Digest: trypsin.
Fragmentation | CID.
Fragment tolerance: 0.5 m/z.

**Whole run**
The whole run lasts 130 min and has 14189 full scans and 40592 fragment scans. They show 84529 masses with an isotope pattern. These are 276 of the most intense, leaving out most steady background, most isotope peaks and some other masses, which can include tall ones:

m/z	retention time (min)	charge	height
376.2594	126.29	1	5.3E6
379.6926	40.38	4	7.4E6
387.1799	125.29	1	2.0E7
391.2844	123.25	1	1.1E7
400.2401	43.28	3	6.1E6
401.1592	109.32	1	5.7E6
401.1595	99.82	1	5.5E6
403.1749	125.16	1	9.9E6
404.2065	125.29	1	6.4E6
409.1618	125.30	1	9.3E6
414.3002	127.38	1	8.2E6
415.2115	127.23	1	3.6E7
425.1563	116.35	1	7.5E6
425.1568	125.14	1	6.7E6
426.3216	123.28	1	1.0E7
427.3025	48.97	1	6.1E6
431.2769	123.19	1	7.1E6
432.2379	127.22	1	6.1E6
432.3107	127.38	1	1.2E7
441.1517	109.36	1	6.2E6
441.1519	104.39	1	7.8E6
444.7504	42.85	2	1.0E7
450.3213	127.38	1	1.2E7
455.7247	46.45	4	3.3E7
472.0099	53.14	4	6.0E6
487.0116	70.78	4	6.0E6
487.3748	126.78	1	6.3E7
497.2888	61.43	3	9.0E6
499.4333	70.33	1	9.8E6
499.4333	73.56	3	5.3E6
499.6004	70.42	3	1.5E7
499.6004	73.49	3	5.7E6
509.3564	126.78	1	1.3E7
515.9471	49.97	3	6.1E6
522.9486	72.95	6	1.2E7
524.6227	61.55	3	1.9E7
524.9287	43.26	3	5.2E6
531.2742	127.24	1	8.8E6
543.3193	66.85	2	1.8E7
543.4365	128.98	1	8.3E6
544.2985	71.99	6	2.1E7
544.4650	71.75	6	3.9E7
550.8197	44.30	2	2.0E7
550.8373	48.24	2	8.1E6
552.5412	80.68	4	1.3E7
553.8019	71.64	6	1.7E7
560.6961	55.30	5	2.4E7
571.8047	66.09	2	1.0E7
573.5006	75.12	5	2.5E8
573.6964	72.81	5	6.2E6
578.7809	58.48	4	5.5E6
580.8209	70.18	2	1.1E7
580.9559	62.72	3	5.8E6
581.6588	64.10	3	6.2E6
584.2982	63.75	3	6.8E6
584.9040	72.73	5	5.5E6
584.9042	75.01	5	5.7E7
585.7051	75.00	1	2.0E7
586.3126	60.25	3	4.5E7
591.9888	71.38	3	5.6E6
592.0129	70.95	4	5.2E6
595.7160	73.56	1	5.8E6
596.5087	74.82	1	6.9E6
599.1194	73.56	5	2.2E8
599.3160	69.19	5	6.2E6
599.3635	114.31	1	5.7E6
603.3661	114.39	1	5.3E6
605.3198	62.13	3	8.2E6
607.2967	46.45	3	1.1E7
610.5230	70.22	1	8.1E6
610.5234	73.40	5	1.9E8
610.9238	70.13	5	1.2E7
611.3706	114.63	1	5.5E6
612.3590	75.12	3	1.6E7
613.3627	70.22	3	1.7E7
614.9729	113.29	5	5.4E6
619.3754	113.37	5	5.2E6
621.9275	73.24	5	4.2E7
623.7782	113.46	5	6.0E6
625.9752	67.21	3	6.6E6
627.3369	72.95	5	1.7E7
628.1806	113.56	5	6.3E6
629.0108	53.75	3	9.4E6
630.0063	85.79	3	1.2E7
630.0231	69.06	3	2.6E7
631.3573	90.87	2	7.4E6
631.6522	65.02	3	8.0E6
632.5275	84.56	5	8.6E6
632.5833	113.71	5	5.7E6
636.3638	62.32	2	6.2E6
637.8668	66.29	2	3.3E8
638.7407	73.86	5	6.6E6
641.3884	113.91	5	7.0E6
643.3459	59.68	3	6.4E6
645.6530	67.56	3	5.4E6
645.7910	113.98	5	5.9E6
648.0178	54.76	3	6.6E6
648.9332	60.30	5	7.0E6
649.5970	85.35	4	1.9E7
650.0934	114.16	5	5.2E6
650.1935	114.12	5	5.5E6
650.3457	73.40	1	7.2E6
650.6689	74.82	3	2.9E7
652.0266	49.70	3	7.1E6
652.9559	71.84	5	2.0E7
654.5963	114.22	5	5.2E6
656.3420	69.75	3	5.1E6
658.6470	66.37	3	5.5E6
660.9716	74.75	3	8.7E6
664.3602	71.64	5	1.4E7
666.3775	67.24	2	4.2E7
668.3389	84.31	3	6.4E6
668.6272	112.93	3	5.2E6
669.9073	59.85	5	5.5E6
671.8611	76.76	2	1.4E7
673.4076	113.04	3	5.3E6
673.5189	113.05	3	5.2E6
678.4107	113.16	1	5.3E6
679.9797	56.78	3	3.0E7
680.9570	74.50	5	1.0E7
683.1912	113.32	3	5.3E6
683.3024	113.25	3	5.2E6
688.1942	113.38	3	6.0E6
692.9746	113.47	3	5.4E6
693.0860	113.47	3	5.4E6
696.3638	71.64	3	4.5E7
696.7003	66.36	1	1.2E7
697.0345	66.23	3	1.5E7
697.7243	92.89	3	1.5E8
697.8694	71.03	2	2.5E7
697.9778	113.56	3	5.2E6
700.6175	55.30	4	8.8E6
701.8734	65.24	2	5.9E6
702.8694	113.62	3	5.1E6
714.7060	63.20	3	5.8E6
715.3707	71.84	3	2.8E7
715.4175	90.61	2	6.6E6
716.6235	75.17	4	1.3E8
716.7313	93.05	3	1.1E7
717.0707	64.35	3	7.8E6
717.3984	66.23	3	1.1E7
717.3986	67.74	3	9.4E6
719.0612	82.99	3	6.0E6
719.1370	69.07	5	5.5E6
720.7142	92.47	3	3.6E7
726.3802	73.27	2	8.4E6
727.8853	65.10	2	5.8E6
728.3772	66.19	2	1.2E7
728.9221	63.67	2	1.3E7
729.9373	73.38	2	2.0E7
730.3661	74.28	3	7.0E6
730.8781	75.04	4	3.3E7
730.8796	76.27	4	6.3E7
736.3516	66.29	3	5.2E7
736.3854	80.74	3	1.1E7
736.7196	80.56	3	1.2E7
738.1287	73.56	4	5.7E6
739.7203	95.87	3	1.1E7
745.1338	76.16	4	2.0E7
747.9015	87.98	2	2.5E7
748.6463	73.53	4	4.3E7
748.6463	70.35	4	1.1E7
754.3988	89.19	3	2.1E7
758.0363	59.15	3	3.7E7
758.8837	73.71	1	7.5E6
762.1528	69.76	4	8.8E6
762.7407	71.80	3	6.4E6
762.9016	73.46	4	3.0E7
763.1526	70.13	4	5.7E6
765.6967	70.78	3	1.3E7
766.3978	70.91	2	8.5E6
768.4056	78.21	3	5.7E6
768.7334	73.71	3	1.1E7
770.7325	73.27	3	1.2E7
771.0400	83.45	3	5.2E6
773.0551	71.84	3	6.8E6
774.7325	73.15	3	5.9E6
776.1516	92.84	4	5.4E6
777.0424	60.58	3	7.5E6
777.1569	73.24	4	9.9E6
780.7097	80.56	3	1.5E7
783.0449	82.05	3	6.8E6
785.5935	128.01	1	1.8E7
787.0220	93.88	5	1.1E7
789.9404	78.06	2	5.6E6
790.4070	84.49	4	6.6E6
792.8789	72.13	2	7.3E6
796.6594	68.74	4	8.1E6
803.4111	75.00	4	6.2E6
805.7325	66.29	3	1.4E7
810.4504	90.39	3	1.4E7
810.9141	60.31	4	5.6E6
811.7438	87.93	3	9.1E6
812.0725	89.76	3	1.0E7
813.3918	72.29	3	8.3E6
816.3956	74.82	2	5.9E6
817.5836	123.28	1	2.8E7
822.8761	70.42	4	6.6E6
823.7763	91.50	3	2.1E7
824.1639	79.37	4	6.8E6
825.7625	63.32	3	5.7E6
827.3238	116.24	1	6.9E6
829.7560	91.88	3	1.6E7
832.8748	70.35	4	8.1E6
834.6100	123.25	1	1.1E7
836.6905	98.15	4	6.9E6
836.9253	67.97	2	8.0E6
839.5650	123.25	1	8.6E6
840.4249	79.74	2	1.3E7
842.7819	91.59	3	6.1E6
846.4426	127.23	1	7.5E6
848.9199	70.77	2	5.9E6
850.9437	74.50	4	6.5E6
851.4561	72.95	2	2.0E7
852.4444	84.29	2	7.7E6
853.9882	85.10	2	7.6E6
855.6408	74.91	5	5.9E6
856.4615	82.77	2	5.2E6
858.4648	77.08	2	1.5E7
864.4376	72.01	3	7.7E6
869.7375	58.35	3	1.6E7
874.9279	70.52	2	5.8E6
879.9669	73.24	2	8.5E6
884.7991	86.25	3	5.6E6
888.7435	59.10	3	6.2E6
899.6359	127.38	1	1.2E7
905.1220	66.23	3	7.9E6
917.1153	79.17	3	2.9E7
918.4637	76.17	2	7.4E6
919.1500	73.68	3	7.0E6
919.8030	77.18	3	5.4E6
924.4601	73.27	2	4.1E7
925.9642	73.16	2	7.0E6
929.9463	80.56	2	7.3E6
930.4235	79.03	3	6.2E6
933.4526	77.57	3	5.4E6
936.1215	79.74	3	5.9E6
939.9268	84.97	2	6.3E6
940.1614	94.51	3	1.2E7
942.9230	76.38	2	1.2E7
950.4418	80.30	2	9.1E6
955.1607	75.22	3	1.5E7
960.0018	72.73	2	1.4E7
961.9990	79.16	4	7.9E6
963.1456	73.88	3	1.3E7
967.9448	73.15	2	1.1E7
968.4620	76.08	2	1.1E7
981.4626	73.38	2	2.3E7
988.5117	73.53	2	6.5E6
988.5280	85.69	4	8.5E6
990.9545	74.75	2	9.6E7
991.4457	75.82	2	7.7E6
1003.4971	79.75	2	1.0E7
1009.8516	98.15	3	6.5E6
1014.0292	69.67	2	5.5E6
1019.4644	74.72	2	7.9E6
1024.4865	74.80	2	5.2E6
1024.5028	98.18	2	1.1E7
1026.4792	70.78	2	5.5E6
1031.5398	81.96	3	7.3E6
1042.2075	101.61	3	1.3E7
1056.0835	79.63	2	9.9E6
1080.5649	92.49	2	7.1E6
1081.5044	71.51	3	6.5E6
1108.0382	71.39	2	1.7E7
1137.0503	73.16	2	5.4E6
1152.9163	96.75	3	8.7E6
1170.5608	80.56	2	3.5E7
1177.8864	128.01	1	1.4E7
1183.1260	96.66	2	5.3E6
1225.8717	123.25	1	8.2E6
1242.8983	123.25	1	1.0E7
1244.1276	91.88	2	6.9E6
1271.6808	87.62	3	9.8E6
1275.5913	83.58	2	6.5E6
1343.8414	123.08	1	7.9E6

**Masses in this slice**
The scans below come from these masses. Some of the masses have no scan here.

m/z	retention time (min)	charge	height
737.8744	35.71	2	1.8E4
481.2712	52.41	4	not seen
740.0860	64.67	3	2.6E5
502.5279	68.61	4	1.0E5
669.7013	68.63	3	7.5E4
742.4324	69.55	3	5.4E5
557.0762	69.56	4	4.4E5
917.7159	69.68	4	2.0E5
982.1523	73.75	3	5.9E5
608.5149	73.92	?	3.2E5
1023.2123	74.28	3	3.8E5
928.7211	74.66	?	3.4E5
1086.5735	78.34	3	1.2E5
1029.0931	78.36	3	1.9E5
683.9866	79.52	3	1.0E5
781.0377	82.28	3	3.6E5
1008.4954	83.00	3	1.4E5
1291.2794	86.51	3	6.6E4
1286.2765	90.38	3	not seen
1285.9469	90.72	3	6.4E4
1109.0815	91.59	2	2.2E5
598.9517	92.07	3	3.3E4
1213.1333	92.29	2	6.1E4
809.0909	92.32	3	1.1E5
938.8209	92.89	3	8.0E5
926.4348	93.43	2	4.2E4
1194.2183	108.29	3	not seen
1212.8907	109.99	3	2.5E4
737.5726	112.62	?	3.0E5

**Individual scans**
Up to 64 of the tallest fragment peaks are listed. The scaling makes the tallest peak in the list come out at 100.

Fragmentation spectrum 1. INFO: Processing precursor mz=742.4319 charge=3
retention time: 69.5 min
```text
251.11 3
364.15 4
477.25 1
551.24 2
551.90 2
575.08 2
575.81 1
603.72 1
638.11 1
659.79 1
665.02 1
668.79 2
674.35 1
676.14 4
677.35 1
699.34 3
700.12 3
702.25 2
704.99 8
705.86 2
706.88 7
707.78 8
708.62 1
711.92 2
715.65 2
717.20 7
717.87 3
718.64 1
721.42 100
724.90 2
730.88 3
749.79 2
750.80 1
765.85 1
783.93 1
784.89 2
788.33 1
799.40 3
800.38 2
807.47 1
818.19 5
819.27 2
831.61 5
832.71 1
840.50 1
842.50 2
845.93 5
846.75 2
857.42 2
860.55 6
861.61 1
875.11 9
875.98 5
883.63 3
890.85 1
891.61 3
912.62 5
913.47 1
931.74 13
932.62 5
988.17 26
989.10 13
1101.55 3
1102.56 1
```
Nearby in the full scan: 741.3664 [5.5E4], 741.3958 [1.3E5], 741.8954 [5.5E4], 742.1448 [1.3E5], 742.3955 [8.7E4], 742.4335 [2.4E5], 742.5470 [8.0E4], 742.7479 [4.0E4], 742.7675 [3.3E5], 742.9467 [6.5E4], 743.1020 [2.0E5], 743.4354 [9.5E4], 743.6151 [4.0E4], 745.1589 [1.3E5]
Top candidate: IHLISMQSTIPYALRIQLK
Posterior probability: 0.90
Annotation: 251.11 b2, 364.15 b3, 702.25 y12 2+, 704.99 y18 3+, 831.61 y14 2+, 875.11 y15 2+, 931.74 y16 2+, 988.17 y17 2+, 1101.55 y9, 1102.56 y9 13C

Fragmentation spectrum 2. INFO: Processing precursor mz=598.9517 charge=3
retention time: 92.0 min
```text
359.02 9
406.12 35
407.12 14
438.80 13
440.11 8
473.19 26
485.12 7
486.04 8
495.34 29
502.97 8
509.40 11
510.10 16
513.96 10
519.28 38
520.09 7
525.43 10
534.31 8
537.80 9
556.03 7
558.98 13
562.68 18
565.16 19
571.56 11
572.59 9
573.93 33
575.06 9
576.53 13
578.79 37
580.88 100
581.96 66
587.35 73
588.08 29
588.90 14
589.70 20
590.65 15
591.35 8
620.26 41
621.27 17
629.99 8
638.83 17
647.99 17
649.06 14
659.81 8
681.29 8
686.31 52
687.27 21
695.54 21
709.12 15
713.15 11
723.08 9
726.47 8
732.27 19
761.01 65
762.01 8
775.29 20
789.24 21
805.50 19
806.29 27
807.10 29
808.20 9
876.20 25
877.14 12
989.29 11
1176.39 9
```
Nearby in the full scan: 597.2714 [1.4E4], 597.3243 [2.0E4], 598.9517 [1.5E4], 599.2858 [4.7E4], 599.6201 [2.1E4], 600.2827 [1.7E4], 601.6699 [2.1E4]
Top candidate: DC[Carbamidomethyl]GTDVLDLWTLMQK
Posterior probability: 0.99
Annotation: 406.12 y3, 438.80 b8 2+, 495.34 b9 2+, 519.28 y4, 520.09 y4 13C, 573.93 y9 2+, 588.08 b10 2+, 620.26 y5, 621.27 y5 13C, 638.83 b11 2+, 681.29 y11 2+, 686.31 b12-H2O 2+, 695.54 b12 2+, 732.27 y12 2+, 761.01 b13 2+, 806.29 y6, 876.20 b8, 877.14 b8 13C, 989.29 b9

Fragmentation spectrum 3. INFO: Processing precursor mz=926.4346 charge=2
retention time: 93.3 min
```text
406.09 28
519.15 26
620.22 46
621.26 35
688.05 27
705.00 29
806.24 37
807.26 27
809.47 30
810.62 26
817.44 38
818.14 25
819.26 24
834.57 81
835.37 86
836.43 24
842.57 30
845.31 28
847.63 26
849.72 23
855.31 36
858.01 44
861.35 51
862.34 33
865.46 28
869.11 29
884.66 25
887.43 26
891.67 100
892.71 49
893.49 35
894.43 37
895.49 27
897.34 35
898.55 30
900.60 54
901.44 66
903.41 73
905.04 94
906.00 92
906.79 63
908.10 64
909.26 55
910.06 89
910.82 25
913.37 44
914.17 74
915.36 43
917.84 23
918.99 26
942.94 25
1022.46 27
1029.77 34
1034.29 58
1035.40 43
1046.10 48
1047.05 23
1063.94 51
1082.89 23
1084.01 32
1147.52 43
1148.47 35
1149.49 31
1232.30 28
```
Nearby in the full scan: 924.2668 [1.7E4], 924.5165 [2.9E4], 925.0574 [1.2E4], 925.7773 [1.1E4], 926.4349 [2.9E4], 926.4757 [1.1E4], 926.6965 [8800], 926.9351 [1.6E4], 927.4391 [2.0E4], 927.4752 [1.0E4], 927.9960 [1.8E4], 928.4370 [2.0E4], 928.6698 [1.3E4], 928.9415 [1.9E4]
Top candidate: [Carbamidomethyl]-DC[Carbamidomethyl]GTDVLDLWTLMQK
Posterior probability: 0.15
Close rivals: DC[Carbamidomethyl]GTD[Carbamidomethyl]VLDLWTLMQK, probability 0.10; anything else, probability 0.75
Same sequence; the site is what is uncertain.
Annotation under the best match: 406.09 y3, 519.15 y4, 620.22 y5, 705.00 b6, 806.24 y6, 818.14 b7, 1034.29 y8, 1035.40 y8 13C, 1046.10 b9, 1047.05 b9 13C, 1147.52 y9, 1148.47 y9 13C, 1232.30 b10

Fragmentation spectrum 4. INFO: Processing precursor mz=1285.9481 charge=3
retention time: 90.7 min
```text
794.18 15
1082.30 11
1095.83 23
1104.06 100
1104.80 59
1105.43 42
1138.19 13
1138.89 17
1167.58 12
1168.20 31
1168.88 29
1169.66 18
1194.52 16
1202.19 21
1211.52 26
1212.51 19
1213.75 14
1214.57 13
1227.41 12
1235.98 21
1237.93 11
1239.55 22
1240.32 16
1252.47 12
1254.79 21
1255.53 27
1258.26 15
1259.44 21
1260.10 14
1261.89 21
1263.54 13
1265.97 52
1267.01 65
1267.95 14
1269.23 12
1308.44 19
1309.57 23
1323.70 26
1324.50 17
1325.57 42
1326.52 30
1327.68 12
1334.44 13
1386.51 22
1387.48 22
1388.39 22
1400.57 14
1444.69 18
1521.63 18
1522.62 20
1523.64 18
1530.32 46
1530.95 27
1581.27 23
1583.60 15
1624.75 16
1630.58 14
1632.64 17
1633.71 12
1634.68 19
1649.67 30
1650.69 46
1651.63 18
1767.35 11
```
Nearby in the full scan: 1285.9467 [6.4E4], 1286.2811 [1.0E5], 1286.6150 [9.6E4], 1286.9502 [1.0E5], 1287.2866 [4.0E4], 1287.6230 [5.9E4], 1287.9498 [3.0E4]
Top candidate: QLETVRELLENPVQPINDMSYFGC[Carbamidomethyl]LDSVMENSK
Posterior probability: 0.90
Annotation: 794.18 y7, 1104.06 y19 2+, 1168.20 y20 2+, 1194.52 b10-NH3, 1211.52 b10, 1212.51 b10 13C, 1235.98 b21 2+, 1239.55 y11, 1265.97 y22 2+, 1309.57 b22 2+, 1325.57 b11, 1326.52 b11 13C, 1386.51 y12, 1521.63 b13, 1522.62 b26-H2O 2+, 1624.75 b28 2+, 1649.67 b14

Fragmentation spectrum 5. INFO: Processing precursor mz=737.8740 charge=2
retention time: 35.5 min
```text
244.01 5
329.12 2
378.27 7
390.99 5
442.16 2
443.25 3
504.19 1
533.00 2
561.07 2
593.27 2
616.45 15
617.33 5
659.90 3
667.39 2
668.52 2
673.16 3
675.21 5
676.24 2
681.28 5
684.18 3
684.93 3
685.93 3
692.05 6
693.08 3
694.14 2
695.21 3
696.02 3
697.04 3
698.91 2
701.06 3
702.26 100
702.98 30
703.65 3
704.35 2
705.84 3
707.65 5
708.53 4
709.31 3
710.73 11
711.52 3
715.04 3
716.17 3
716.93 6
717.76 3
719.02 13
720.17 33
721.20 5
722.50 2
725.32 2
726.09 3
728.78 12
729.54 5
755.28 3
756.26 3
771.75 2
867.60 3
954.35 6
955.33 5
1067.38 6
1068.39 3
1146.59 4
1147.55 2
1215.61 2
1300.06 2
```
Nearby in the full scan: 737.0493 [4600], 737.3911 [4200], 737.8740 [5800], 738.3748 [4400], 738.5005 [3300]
Top candidate: [Carbamidomethyl]-GEFLSEGGGVRGPR
Posterior probability: 0.30
Close rivals: GE[Carbamidomethyl]FLSEGGGVRGPR, probability 0.10; anything else, probability 0.60
Same sequence; the site is what is uncertain.
Annotation under the best match: 244.01 b2, 329.12 y3, 378.27 y8 2+, 390.99 b3, 504.19 b4, 616.45 y12 2+, 702.26 b6-H2O, 720.17 b6, 721.20 b6 13C, 728.78 precursor-H2O 2+, 755.28 y8, 954.35 y10-NH3, 955.33 y10-NH3 13C, 1067.38 y11-NH3, 1068.39 y11-NH3 13C, 1146.59 b11, 1147.55 b11 13C

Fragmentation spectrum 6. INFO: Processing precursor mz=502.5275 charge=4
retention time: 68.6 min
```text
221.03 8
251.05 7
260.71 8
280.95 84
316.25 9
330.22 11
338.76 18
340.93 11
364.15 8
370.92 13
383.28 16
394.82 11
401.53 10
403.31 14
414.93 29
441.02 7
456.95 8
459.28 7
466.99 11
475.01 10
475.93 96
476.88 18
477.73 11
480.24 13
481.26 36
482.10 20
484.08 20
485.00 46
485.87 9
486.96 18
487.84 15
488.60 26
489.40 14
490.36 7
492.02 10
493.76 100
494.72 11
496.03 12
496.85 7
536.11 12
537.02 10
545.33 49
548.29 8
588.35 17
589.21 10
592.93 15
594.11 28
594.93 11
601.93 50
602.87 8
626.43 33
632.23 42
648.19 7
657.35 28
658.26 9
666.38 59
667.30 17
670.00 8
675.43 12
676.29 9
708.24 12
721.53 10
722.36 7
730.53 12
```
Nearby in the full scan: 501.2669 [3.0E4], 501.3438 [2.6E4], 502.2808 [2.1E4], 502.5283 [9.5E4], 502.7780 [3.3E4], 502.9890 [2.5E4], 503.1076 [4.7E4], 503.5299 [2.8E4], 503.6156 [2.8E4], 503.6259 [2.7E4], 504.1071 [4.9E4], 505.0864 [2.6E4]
Top candidate: LLHIAQELLHTEEAYVK
Posterior probability: 0.99
Annotation: 338.76 b6 2+, 364.15 b3, 403.31 b7 2+, 459.28 b4-H2O, 480.24 y4, 545.33 y9 2+, 548.29 b5, 601.93 y10 2+, 632.23 y16 3+, 666.38 y11 2+, 730.53 y12 2+

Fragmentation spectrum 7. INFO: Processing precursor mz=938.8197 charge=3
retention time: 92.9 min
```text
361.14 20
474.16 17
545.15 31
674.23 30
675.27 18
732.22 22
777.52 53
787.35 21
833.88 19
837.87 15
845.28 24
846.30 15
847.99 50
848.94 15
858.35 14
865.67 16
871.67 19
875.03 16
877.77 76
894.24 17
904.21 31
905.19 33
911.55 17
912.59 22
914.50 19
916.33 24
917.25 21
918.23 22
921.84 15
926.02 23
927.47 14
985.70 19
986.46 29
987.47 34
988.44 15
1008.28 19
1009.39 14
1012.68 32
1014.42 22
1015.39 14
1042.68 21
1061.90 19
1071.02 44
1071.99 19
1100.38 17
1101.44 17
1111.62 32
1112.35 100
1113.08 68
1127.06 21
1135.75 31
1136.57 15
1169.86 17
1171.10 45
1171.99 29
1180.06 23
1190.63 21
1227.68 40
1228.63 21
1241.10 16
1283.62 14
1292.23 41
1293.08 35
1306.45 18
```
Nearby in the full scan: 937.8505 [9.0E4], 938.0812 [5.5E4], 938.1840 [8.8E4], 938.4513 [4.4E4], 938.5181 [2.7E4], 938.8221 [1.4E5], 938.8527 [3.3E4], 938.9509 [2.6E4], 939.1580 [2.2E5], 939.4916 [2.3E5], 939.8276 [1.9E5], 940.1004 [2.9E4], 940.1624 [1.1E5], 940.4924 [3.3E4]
Top candidate: GYLTEQVNQDLPKEVLAELEALEGR
Posterior probability: 0.99
Annotation: 361.14 y3, 474.16 y4, 545.15 y5, 674.23 y6, 777.52 y14 2+, 787.35 y7, 833.88 y15 2+, 858.35 b15 2+, 865.67 y23 3+, 914.50 b16 2+, 916.33 y8, 987.47 y9, 988.44 y9 13C, 1012.68 y18 2+, 1014.42 b18 2+, 1061.90 y19 2+ or b19-H2O 2+, 1071.02 b19 2+, 1100.38 y10, 1135.75 b20 2+, 1171.10 b21 2+, 1190.63 y21 2+, 1227.68 b22 2+, 1241.10 y22 2+, 1292.23 b23 2+

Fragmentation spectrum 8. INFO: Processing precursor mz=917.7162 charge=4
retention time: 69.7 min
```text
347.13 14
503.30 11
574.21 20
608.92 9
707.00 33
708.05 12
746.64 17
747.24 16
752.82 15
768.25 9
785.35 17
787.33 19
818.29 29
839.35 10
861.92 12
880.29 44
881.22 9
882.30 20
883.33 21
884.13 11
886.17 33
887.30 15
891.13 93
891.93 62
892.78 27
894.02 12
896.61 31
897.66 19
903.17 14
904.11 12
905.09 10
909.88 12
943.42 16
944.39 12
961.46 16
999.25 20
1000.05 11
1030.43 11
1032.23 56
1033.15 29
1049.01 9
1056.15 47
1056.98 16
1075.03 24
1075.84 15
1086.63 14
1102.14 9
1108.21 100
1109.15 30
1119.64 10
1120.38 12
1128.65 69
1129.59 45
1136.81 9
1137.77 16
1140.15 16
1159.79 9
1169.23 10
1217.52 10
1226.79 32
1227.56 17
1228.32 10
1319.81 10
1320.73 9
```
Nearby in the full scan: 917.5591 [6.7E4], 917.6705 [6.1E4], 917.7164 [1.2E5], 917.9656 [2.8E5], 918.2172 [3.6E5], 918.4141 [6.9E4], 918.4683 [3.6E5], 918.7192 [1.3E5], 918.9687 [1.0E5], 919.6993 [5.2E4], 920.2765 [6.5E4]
Top candidate: no reliable match

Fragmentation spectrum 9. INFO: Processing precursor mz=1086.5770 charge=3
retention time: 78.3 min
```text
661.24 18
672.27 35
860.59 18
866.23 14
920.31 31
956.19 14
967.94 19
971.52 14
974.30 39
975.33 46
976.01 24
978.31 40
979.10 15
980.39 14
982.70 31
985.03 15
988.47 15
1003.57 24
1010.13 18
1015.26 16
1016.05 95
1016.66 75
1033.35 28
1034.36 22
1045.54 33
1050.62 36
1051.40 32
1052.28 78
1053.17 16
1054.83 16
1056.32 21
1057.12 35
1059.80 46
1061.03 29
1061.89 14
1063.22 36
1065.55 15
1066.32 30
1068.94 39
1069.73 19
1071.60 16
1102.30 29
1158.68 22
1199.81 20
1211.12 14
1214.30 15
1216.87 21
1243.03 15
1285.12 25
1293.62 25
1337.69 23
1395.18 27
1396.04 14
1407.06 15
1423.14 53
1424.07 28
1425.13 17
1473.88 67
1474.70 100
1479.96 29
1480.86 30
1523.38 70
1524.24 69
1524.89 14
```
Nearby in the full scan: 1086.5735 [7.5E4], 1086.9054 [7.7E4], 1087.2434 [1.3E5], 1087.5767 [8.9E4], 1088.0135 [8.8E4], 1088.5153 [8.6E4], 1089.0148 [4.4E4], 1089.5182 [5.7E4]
Top candidate: IVVTGNNEDISFSRPADLDLIQSTPFKPLA
Posterior probability: 0.90
Annotation: 672.27 y6, 860.59 y8, 956.19 b18-H2O 2+, 971.52 y9-NH3, 985.03 y18 2+, 988.47 y9, 1016.05 y28 3+, 1057.12 b29 3+, 1102.30 y20 2+, 1158.68 y21 2+, 1199.81 b22 2+, 1243.03 b23 2+, 1293.62 b24 2+, 1337.69 y24 2+, 1395.18 y25 2+, 1423.14 y26 2+, 1473.88 y27 2+, 1479.96 b27 2+, 1523.38 y28 2+

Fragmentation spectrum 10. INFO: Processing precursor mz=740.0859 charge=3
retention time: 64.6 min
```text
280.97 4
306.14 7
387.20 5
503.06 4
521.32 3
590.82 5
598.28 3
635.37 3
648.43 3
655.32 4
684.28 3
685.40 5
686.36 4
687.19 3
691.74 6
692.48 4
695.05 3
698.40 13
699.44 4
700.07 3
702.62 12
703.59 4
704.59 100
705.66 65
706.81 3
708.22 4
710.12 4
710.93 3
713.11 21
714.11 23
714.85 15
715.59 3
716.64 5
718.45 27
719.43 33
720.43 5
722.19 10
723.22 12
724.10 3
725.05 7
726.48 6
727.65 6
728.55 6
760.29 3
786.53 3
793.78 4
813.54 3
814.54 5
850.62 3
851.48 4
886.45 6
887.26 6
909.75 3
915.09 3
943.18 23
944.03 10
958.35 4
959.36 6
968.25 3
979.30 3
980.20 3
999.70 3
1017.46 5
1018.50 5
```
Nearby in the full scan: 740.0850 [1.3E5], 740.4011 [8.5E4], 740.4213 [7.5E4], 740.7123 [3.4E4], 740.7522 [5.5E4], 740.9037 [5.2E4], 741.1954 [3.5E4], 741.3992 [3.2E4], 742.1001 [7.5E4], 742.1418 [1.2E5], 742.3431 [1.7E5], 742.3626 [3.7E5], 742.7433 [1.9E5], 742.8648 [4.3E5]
Top candidate: no reliable match

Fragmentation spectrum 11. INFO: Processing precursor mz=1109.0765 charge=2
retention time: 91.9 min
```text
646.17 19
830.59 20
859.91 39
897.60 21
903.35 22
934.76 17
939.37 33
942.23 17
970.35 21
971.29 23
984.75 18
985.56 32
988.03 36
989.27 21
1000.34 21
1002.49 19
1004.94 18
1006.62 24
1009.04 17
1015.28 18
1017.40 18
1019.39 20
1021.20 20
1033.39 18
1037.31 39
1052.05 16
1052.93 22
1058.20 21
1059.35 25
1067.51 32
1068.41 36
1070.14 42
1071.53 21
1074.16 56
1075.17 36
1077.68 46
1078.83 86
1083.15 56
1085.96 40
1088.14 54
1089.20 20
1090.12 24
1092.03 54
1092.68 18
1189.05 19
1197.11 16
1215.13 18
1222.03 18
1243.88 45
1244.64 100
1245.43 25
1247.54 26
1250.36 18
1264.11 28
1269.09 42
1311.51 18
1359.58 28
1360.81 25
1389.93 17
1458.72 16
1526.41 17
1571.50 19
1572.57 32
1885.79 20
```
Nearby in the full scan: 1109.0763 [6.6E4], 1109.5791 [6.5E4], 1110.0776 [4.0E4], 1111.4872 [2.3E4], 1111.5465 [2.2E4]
Top candidate: IETELRDIC[Carbamidomethyl]NDVLSLLE[Carbamidomethyl]K
Posterior probability: 0.35
Close rivals: anything else, probability 0.65
Annotation: 646.17 y5, 970.35 b8, 988.03 y16 2+, 1244.64 b10, 1247.54 y10, 1359.58 b11, 1458.72 b12

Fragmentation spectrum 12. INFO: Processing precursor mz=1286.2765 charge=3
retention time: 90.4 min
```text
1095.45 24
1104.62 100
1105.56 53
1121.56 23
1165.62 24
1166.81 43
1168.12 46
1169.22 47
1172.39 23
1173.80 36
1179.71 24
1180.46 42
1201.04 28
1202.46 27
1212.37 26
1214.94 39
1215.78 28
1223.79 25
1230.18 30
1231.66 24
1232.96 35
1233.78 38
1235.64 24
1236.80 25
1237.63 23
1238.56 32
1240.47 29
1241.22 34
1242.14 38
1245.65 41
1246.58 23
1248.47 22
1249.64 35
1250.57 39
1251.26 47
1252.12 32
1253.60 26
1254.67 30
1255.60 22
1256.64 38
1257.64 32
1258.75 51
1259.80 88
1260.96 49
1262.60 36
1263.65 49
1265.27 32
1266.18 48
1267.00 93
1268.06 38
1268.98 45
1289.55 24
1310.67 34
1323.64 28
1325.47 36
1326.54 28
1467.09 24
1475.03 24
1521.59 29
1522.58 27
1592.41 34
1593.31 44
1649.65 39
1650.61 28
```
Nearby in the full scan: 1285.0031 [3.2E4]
Top candidate: ELETVRELLENPVQPINDMSYFGC[Carbamidomethyl]LDSVMENSK
Posterior probability: 0.20
Close rivals: QLETVRELLENPVQPINDMSYFGC[Carbamidomethyl]LDSVMEN[Deamidated]SK, probability 0.05; anything else, probability 0.75
More than one peptide fits the precursor and some of the fragments.
Annotation under the best match: 1168.12 y20 2+, 1266.18 y22 2+, 1475.03 b25 2+

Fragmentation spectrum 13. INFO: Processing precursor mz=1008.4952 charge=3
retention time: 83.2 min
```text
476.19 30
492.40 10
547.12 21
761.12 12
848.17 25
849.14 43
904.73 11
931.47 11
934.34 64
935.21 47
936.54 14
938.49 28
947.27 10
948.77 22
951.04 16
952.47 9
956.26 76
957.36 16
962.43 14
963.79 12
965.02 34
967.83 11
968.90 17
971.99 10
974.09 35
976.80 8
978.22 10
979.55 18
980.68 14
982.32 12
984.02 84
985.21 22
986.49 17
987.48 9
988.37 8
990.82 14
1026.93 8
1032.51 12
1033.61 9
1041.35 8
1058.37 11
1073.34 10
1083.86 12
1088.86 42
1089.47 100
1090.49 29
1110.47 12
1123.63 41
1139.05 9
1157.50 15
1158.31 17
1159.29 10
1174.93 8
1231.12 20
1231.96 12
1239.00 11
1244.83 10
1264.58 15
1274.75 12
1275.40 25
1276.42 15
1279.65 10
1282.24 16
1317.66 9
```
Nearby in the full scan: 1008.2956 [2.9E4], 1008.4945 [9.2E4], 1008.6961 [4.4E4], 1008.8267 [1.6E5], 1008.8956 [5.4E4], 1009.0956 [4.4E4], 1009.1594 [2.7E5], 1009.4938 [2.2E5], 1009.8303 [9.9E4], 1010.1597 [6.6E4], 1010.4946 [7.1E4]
Top candidate: IFEC[Carbamidomethyl]QGLPIVNGQC[Carbamidomethyl]DPYATVTLAGPFR
Posterior probability: 0.90
Annotation: 476.19 y4, 547.12 y5, 761.12 y7, 848.17 b7 or y15 2+, 934.34 y17 2+, 1032.51 y10, 1033.61 y10 13C, 1041.35 b9-NH3, 1058.37 b9, 1088.86 y20 2+, 1157.50 b10, 1239.00 b22 2+, 1274.75 b23 2+, 1317.66 y24 2+

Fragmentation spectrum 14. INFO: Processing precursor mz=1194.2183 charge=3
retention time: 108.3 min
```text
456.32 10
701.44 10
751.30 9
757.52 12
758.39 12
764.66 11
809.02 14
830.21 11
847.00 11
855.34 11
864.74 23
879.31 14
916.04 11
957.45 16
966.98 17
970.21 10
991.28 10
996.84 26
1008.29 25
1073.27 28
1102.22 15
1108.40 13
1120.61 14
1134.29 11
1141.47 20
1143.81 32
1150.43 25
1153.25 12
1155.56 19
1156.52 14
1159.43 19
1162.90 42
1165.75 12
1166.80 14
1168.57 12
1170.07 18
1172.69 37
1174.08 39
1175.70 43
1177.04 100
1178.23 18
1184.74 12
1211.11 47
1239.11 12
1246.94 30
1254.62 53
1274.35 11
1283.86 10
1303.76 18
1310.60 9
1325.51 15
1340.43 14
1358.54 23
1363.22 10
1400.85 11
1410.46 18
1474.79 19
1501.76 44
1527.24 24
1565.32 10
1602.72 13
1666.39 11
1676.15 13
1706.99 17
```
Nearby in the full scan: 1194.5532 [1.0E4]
Top candidate: DSTLIMQLLRDNLTLWTSDTQGDEAEAGEGGEN picked at isotope +1
Posterior probability: 0.35
Close rivals: anything else, probability 0.65
Annotation: 757.52 b13 2+, 864.74 b15 2+, 957.45 b16 2+, 1008.29 b17 2+, 1134.29 y12, 1400.85 b12 or b25-H2O 2+, 1602.72 b29 2+

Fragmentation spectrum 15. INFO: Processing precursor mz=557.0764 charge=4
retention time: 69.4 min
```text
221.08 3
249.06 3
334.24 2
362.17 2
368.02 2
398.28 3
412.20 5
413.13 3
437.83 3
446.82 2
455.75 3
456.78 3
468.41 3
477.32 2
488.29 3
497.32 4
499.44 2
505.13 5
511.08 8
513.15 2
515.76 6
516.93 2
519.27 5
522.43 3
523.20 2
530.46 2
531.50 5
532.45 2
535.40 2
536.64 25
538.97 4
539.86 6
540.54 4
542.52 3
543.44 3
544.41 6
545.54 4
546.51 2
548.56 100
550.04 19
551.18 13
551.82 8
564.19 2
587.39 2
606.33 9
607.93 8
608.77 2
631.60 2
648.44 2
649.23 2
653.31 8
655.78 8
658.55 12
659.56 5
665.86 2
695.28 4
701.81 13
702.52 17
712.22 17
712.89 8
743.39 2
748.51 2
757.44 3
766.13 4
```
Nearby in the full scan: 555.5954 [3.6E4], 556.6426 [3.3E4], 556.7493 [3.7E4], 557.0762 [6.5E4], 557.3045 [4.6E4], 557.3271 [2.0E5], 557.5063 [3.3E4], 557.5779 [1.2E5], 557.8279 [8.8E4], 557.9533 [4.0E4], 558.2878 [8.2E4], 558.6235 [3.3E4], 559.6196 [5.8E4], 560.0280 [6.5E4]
Top candidate: IHLISMQSTIPYALRIQLK
Posterior probability: 0.90
Annotation: 477.32 b4, 658.55 y11 2+, 701.81 y12 2+

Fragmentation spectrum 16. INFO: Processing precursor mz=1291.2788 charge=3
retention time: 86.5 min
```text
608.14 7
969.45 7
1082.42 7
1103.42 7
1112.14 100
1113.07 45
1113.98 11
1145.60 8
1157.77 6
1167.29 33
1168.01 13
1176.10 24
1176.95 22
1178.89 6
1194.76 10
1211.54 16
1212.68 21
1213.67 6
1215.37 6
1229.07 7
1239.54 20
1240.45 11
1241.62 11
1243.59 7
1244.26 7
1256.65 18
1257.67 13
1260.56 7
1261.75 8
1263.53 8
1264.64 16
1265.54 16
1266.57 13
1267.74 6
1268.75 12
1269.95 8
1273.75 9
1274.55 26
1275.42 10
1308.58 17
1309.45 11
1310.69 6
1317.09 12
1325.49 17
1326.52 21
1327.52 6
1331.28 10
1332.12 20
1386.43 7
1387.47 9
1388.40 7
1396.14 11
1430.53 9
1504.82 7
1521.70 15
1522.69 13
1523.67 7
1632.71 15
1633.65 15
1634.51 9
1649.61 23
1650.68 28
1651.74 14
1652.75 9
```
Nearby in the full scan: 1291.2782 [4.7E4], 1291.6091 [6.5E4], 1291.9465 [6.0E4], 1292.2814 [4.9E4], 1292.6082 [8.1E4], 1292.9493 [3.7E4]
Compared with scan 4, this peptide measures about 15.99 Da heavier. Recurring here: that scan's b10, b11, b13, b14, y11 and y12. Moved by the same mass, divided by the ion's charge: that scan's b21 2+ to 1243.59, b22 2+ to 1317.09, y19 2+ to 1112.14, y20 2+ to 1176.10.
Top candidate: QLETVRELLENPVQPINDM[Oxidation]SYFGC[Carbamidomethyl]LDSVMENSK
Posterior probability: 0.90
Annotation: 608.14 y5, 969.45 b8, 1082.42 b9, 1112.14 y19 2+, 1167.29 y20-H2O 2+ or y20-NH3 2+, 1168.01 y30 3+, 1176.10 y20 2+, 1211.54 b10, 1239.54 y11, 1240.45 y11 13C, 1243.59 b21 2+, 1274.55 y22 2+, 1317.09 b22 2+, 1325.49 b11, 1331.28 y23 2+, 1386.43 y12, 1504.82 b13-NH3, 1521.70 b13, 1522.69 b13 13C, 1632.71 b28 2+ or b14-NH3, 1649.61 b14

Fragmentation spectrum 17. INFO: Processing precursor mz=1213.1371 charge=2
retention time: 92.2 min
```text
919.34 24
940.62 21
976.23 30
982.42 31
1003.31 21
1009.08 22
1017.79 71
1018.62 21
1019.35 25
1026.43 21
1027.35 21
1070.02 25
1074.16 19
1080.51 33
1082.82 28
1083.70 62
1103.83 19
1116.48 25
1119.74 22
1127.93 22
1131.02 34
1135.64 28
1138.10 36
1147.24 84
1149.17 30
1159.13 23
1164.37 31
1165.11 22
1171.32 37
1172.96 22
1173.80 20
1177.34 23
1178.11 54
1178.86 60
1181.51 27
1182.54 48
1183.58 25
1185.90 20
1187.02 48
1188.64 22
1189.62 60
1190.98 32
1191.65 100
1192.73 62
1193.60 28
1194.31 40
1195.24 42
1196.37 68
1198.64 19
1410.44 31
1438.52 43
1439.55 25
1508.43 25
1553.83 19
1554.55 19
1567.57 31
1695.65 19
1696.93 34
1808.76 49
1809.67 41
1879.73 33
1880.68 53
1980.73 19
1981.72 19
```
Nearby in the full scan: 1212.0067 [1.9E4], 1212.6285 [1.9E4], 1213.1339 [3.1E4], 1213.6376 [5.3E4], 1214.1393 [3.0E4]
Top candidate: IQLLEEELDRAQEQLATALQN
Posterior probability: 0.99
Annotation: 1026.43 b18 2+, 1438.52 b12, 1439.55 b12 13C, 1567.57 b13, 1695.65 b14, 1808.76 b15, 1809.67 b15 13C, 1879.73 b16, 1980.73 b17, 1981.72 b17 13C

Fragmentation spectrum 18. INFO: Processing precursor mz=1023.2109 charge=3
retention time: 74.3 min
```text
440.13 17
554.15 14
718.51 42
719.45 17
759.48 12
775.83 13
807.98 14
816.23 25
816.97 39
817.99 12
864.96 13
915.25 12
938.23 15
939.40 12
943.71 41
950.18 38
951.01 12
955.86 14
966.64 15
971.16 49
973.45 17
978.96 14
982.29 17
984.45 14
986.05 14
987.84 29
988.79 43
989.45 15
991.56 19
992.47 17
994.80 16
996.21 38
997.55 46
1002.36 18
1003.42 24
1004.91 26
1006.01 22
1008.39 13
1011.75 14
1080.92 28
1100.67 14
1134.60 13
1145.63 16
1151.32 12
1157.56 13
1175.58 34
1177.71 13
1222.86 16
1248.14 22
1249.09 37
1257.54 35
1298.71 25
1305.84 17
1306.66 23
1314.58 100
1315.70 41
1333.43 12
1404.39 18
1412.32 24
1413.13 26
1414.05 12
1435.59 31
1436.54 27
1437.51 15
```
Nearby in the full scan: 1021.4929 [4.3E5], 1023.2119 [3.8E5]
Top candidate: HGLANLTAELLQQGANPNLQTEEALPVPK picked at isotope +1
Posterior probability: 0.20
Close rivals: HGLANLTAELLQQGAN[Deamidated]PNLQTEEALPVPK, probability 0.10; anything else, probability 0.70
Either deamidation, or the instrument picked a heavier isotope.
Annotation under the best match: 440.13 y4, 718.51 y13 2+, 759.48 b15 2+, 775.83 y14 2+, 864.96 b17 2+, 978.96 b19 2+, 1080.92 y20 2+, 1157.56 b22 2+, 1257.54 b24 2+, 1314.58 b25 2+, 1412.32 b27 2+, 1435.59 y13, 1436.54 y13 13C

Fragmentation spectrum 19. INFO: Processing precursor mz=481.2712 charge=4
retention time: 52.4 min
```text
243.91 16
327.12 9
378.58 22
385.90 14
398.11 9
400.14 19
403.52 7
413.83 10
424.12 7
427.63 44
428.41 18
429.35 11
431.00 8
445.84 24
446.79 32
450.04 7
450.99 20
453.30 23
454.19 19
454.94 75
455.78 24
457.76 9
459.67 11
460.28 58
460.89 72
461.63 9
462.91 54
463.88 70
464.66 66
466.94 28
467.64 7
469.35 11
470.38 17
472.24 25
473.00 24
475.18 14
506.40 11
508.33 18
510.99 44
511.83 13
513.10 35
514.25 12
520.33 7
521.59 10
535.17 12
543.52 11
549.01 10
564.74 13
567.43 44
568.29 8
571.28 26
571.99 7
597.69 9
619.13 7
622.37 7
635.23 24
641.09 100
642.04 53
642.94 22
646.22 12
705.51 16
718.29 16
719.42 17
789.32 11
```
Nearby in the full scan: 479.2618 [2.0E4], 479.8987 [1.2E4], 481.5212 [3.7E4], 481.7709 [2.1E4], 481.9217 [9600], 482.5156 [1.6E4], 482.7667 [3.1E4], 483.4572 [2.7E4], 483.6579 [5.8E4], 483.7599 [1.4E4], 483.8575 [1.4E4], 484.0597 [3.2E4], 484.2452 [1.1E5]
Top candidate: none found

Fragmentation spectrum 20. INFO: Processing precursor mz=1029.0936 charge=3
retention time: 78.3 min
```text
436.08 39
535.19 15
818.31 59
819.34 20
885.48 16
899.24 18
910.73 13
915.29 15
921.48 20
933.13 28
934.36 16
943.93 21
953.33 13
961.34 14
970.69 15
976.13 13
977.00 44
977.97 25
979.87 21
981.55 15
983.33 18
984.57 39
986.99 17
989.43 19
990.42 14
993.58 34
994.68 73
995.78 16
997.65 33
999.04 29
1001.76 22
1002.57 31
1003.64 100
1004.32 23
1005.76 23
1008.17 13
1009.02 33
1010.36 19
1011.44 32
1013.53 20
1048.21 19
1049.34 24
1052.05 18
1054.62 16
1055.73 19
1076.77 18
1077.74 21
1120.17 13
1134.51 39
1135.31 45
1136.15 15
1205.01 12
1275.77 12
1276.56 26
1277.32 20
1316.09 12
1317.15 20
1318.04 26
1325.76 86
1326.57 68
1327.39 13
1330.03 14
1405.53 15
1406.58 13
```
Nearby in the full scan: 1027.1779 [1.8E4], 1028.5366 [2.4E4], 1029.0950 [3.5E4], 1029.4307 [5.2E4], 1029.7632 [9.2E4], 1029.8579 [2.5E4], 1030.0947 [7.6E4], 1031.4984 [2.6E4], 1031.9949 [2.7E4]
Top candidate: DC[Carbamidomethyl]EDHTFSIVIETMQC[Carbamidomethyl]ADDPDAVC[Carbamidomethyl]TR
Posterior probability: 0.90
Annotation: 436.08 y3, 535.19 y4, 818.31 y7, 819.34 y7 13C, 915.29 y8-H2O, 1010.36 b17-H2O 2+, 1048.21 y9, 1076.77 b18 2+, 1134.51 b19 2+, 1325.76 b23 2+, 1405.53 y24 2+ or b24 2+

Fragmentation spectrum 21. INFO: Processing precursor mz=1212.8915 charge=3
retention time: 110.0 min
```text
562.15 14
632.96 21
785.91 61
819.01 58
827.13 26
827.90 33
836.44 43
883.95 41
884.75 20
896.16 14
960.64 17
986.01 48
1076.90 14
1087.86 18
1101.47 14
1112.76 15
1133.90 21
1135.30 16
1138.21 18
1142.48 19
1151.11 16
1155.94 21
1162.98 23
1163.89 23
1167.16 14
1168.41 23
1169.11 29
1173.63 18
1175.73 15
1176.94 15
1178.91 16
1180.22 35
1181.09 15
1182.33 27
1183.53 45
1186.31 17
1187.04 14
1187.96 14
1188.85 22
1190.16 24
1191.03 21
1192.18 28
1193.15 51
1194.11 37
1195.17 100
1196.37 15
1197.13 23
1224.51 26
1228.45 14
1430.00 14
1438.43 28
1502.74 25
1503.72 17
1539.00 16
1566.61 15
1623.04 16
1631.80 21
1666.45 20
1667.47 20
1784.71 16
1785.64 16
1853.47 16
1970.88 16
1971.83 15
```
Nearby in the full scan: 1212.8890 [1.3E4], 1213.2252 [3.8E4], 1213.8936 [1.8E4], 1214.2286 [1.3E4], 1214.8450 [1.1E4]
Top candidate: unknown

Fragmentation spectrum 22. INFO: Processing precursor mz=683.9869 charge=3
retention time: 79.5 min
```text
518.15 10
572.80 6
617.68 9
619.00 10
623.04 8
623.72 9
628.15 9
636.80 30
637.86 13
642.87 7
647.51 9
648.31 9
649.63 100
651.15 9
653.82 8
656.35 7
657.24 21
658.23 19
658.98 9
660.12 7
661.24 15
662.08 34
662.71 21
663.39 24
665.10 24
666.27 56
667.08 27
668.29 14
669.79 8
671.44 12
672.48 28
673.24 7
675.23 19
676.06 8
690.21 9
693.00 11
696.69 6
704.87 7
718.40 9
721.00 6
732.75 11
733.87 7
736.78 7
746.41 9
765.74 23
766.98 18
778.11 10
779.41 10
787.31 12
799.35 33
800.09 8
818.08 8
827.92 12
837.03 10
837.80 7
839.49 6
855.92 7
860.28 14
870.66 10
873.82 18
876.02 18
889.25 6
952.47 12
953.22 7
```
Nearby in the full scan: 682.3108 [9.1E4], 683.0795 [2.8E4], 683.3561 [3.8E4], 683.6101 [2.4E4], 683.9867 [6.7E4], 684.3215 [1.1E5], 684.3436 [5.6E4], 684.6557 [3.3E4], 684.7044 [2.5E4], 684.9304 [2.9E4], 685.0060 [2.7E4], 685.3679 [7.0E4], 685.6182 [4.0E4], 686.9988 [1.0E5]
Top candidate: SWNHLEDFDQIFWGQK
Posterior probability: 0.90
Annotation: 518.15 y4, 636.80 b10 2+, 665.10 y5, 693.00 b11 2+, 778.11 y6, 952.47 b15 2+

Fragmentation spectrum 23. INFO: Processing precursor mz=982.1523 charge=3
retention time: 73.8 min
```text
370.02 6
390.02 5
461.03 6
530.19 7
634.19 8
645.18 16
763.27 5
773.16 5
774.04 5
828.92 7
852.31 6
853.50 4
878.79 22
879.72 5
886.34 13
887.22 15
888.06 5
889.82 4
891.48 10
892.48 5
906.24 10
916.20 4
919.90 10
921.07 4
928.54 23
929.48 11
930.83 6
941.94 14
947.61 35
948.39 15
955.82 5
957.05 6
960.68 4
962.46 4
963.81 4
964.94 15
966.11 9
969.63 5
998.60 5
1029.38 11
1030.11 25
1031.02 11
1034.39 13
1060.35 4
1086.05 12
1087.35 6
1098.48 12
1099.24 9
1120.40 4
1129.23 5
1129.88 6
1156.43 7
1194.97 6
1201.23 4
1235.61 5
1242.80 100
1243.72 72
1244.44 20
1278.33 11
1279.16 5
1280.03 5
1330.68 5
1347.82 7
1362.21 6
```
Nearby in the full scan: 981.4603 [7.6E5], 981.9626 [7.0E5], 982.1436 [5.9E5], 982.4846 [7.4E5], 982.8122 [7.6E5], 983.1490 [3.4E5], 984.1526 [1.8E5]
Top candidate: DNC[Carbamidomethyl]APESIEFPVSE[Carbamidomethyl]AQILEARPLSSK
Posterior probability: 0.25
Close rivals: DNC[Carbamidomethyl]APESIEFPVSEAQILE[Carbamidomethyl]ARPLSSK, probability 0.10; anything else, probability 0.65
Same sequence; the site is what is uncertain.
Annotation under the best match: 390.02 b3, 461.03 b4, 887.22 b8, 888.06 b8 13C, 891.48 y16 2+, 906.24 y24 3+, 964.94 y17 2+, 1029.38 b18 2+ or y18 2+, 1086.05 y19 2+, 1242.80 y22 2+, 1278.33 y23 2+

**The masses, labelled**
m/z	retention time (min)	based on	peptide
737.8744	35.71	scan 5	[Carbamidomethyl]-GEFLSEGGGVRGPR (only a guess)
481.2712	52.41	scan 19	unknown
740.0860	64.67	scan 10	unknown
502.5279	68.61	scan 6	LLHIAQELLHTEEAYVK
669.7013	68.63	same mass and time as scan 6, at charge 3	LLHIAQELLHTEEAYVK
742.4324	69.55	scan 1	IHLISMQSTIPYALRIQLK
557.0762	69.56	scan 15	IHLISMQSTIPYALRIQLK
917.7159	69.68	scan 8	unknown
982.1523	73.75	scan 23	DNC[Carbamidomethyl]APESIEFPVSE[Carbamidomethyl]AQILEARPLSSK (only a guess)
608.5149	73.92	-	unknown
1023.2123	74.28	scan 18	HGLANLTAELLQQGANPNLQTEEALPVPK picked at isotope +1 (only a guess)
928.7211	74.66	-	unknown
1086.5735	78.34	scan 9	IVVTGNNEDISFSRPADLDLIQSTPFKPLA
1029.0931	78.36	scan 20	DC[Carbamidomethyl]EDHTFSIVIETMQC[Carbamidomethyl]ADDPDAVC[Carbamidomethyl]TR
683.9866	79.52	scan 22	SWNHLEDFDQIFWGQK
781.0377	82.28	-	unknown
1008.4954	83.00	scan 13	IFEC[Carbamidomethyl]QGLPIVNGQC[Carbamidomethyl]DPYATVTLAGPFR
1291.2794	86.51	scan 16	QLETVRELLENPVQPINDM[Oxidation]SYFGC[Carbamidomethyl]LDSVMENSK
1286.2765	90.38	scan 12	ELETVRELLENPVQPINDMSYFGC[Carbamidomethyl]LDSVMENSK (only a guess)
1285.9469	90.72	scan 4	QLETVRELLENPVQPINDMSYFGC[Carbamidomethyl]LDSVMENSK
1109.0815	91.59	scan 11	IETELRDIC[Carbamidomethyl]NDVLSLLE[Carbamidomethyl]K (only a guess)
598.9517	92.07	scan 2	DC[Carbamidomethyl]GTDVLDLWTLMQK
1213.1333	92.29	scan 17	IQLLEEELDRAQEQLATALQN
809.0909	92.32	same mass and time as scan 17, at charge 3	IQLLEEELDRAQEQLATALQN
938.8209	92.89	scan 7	GYLTEQVNQDLPKEVLAELEALEGR
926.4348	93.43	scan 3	[Carbamidomethyl]-DC[Carbamidomethyl]GTDVLDLWTLMQK (only a guess)
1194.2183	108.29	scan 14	DSTLIMQLLRDNLTLWTSDTQGDEAEAGEGGEN picked at isotope +1 (only a guess)
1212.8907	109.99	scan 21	unknown
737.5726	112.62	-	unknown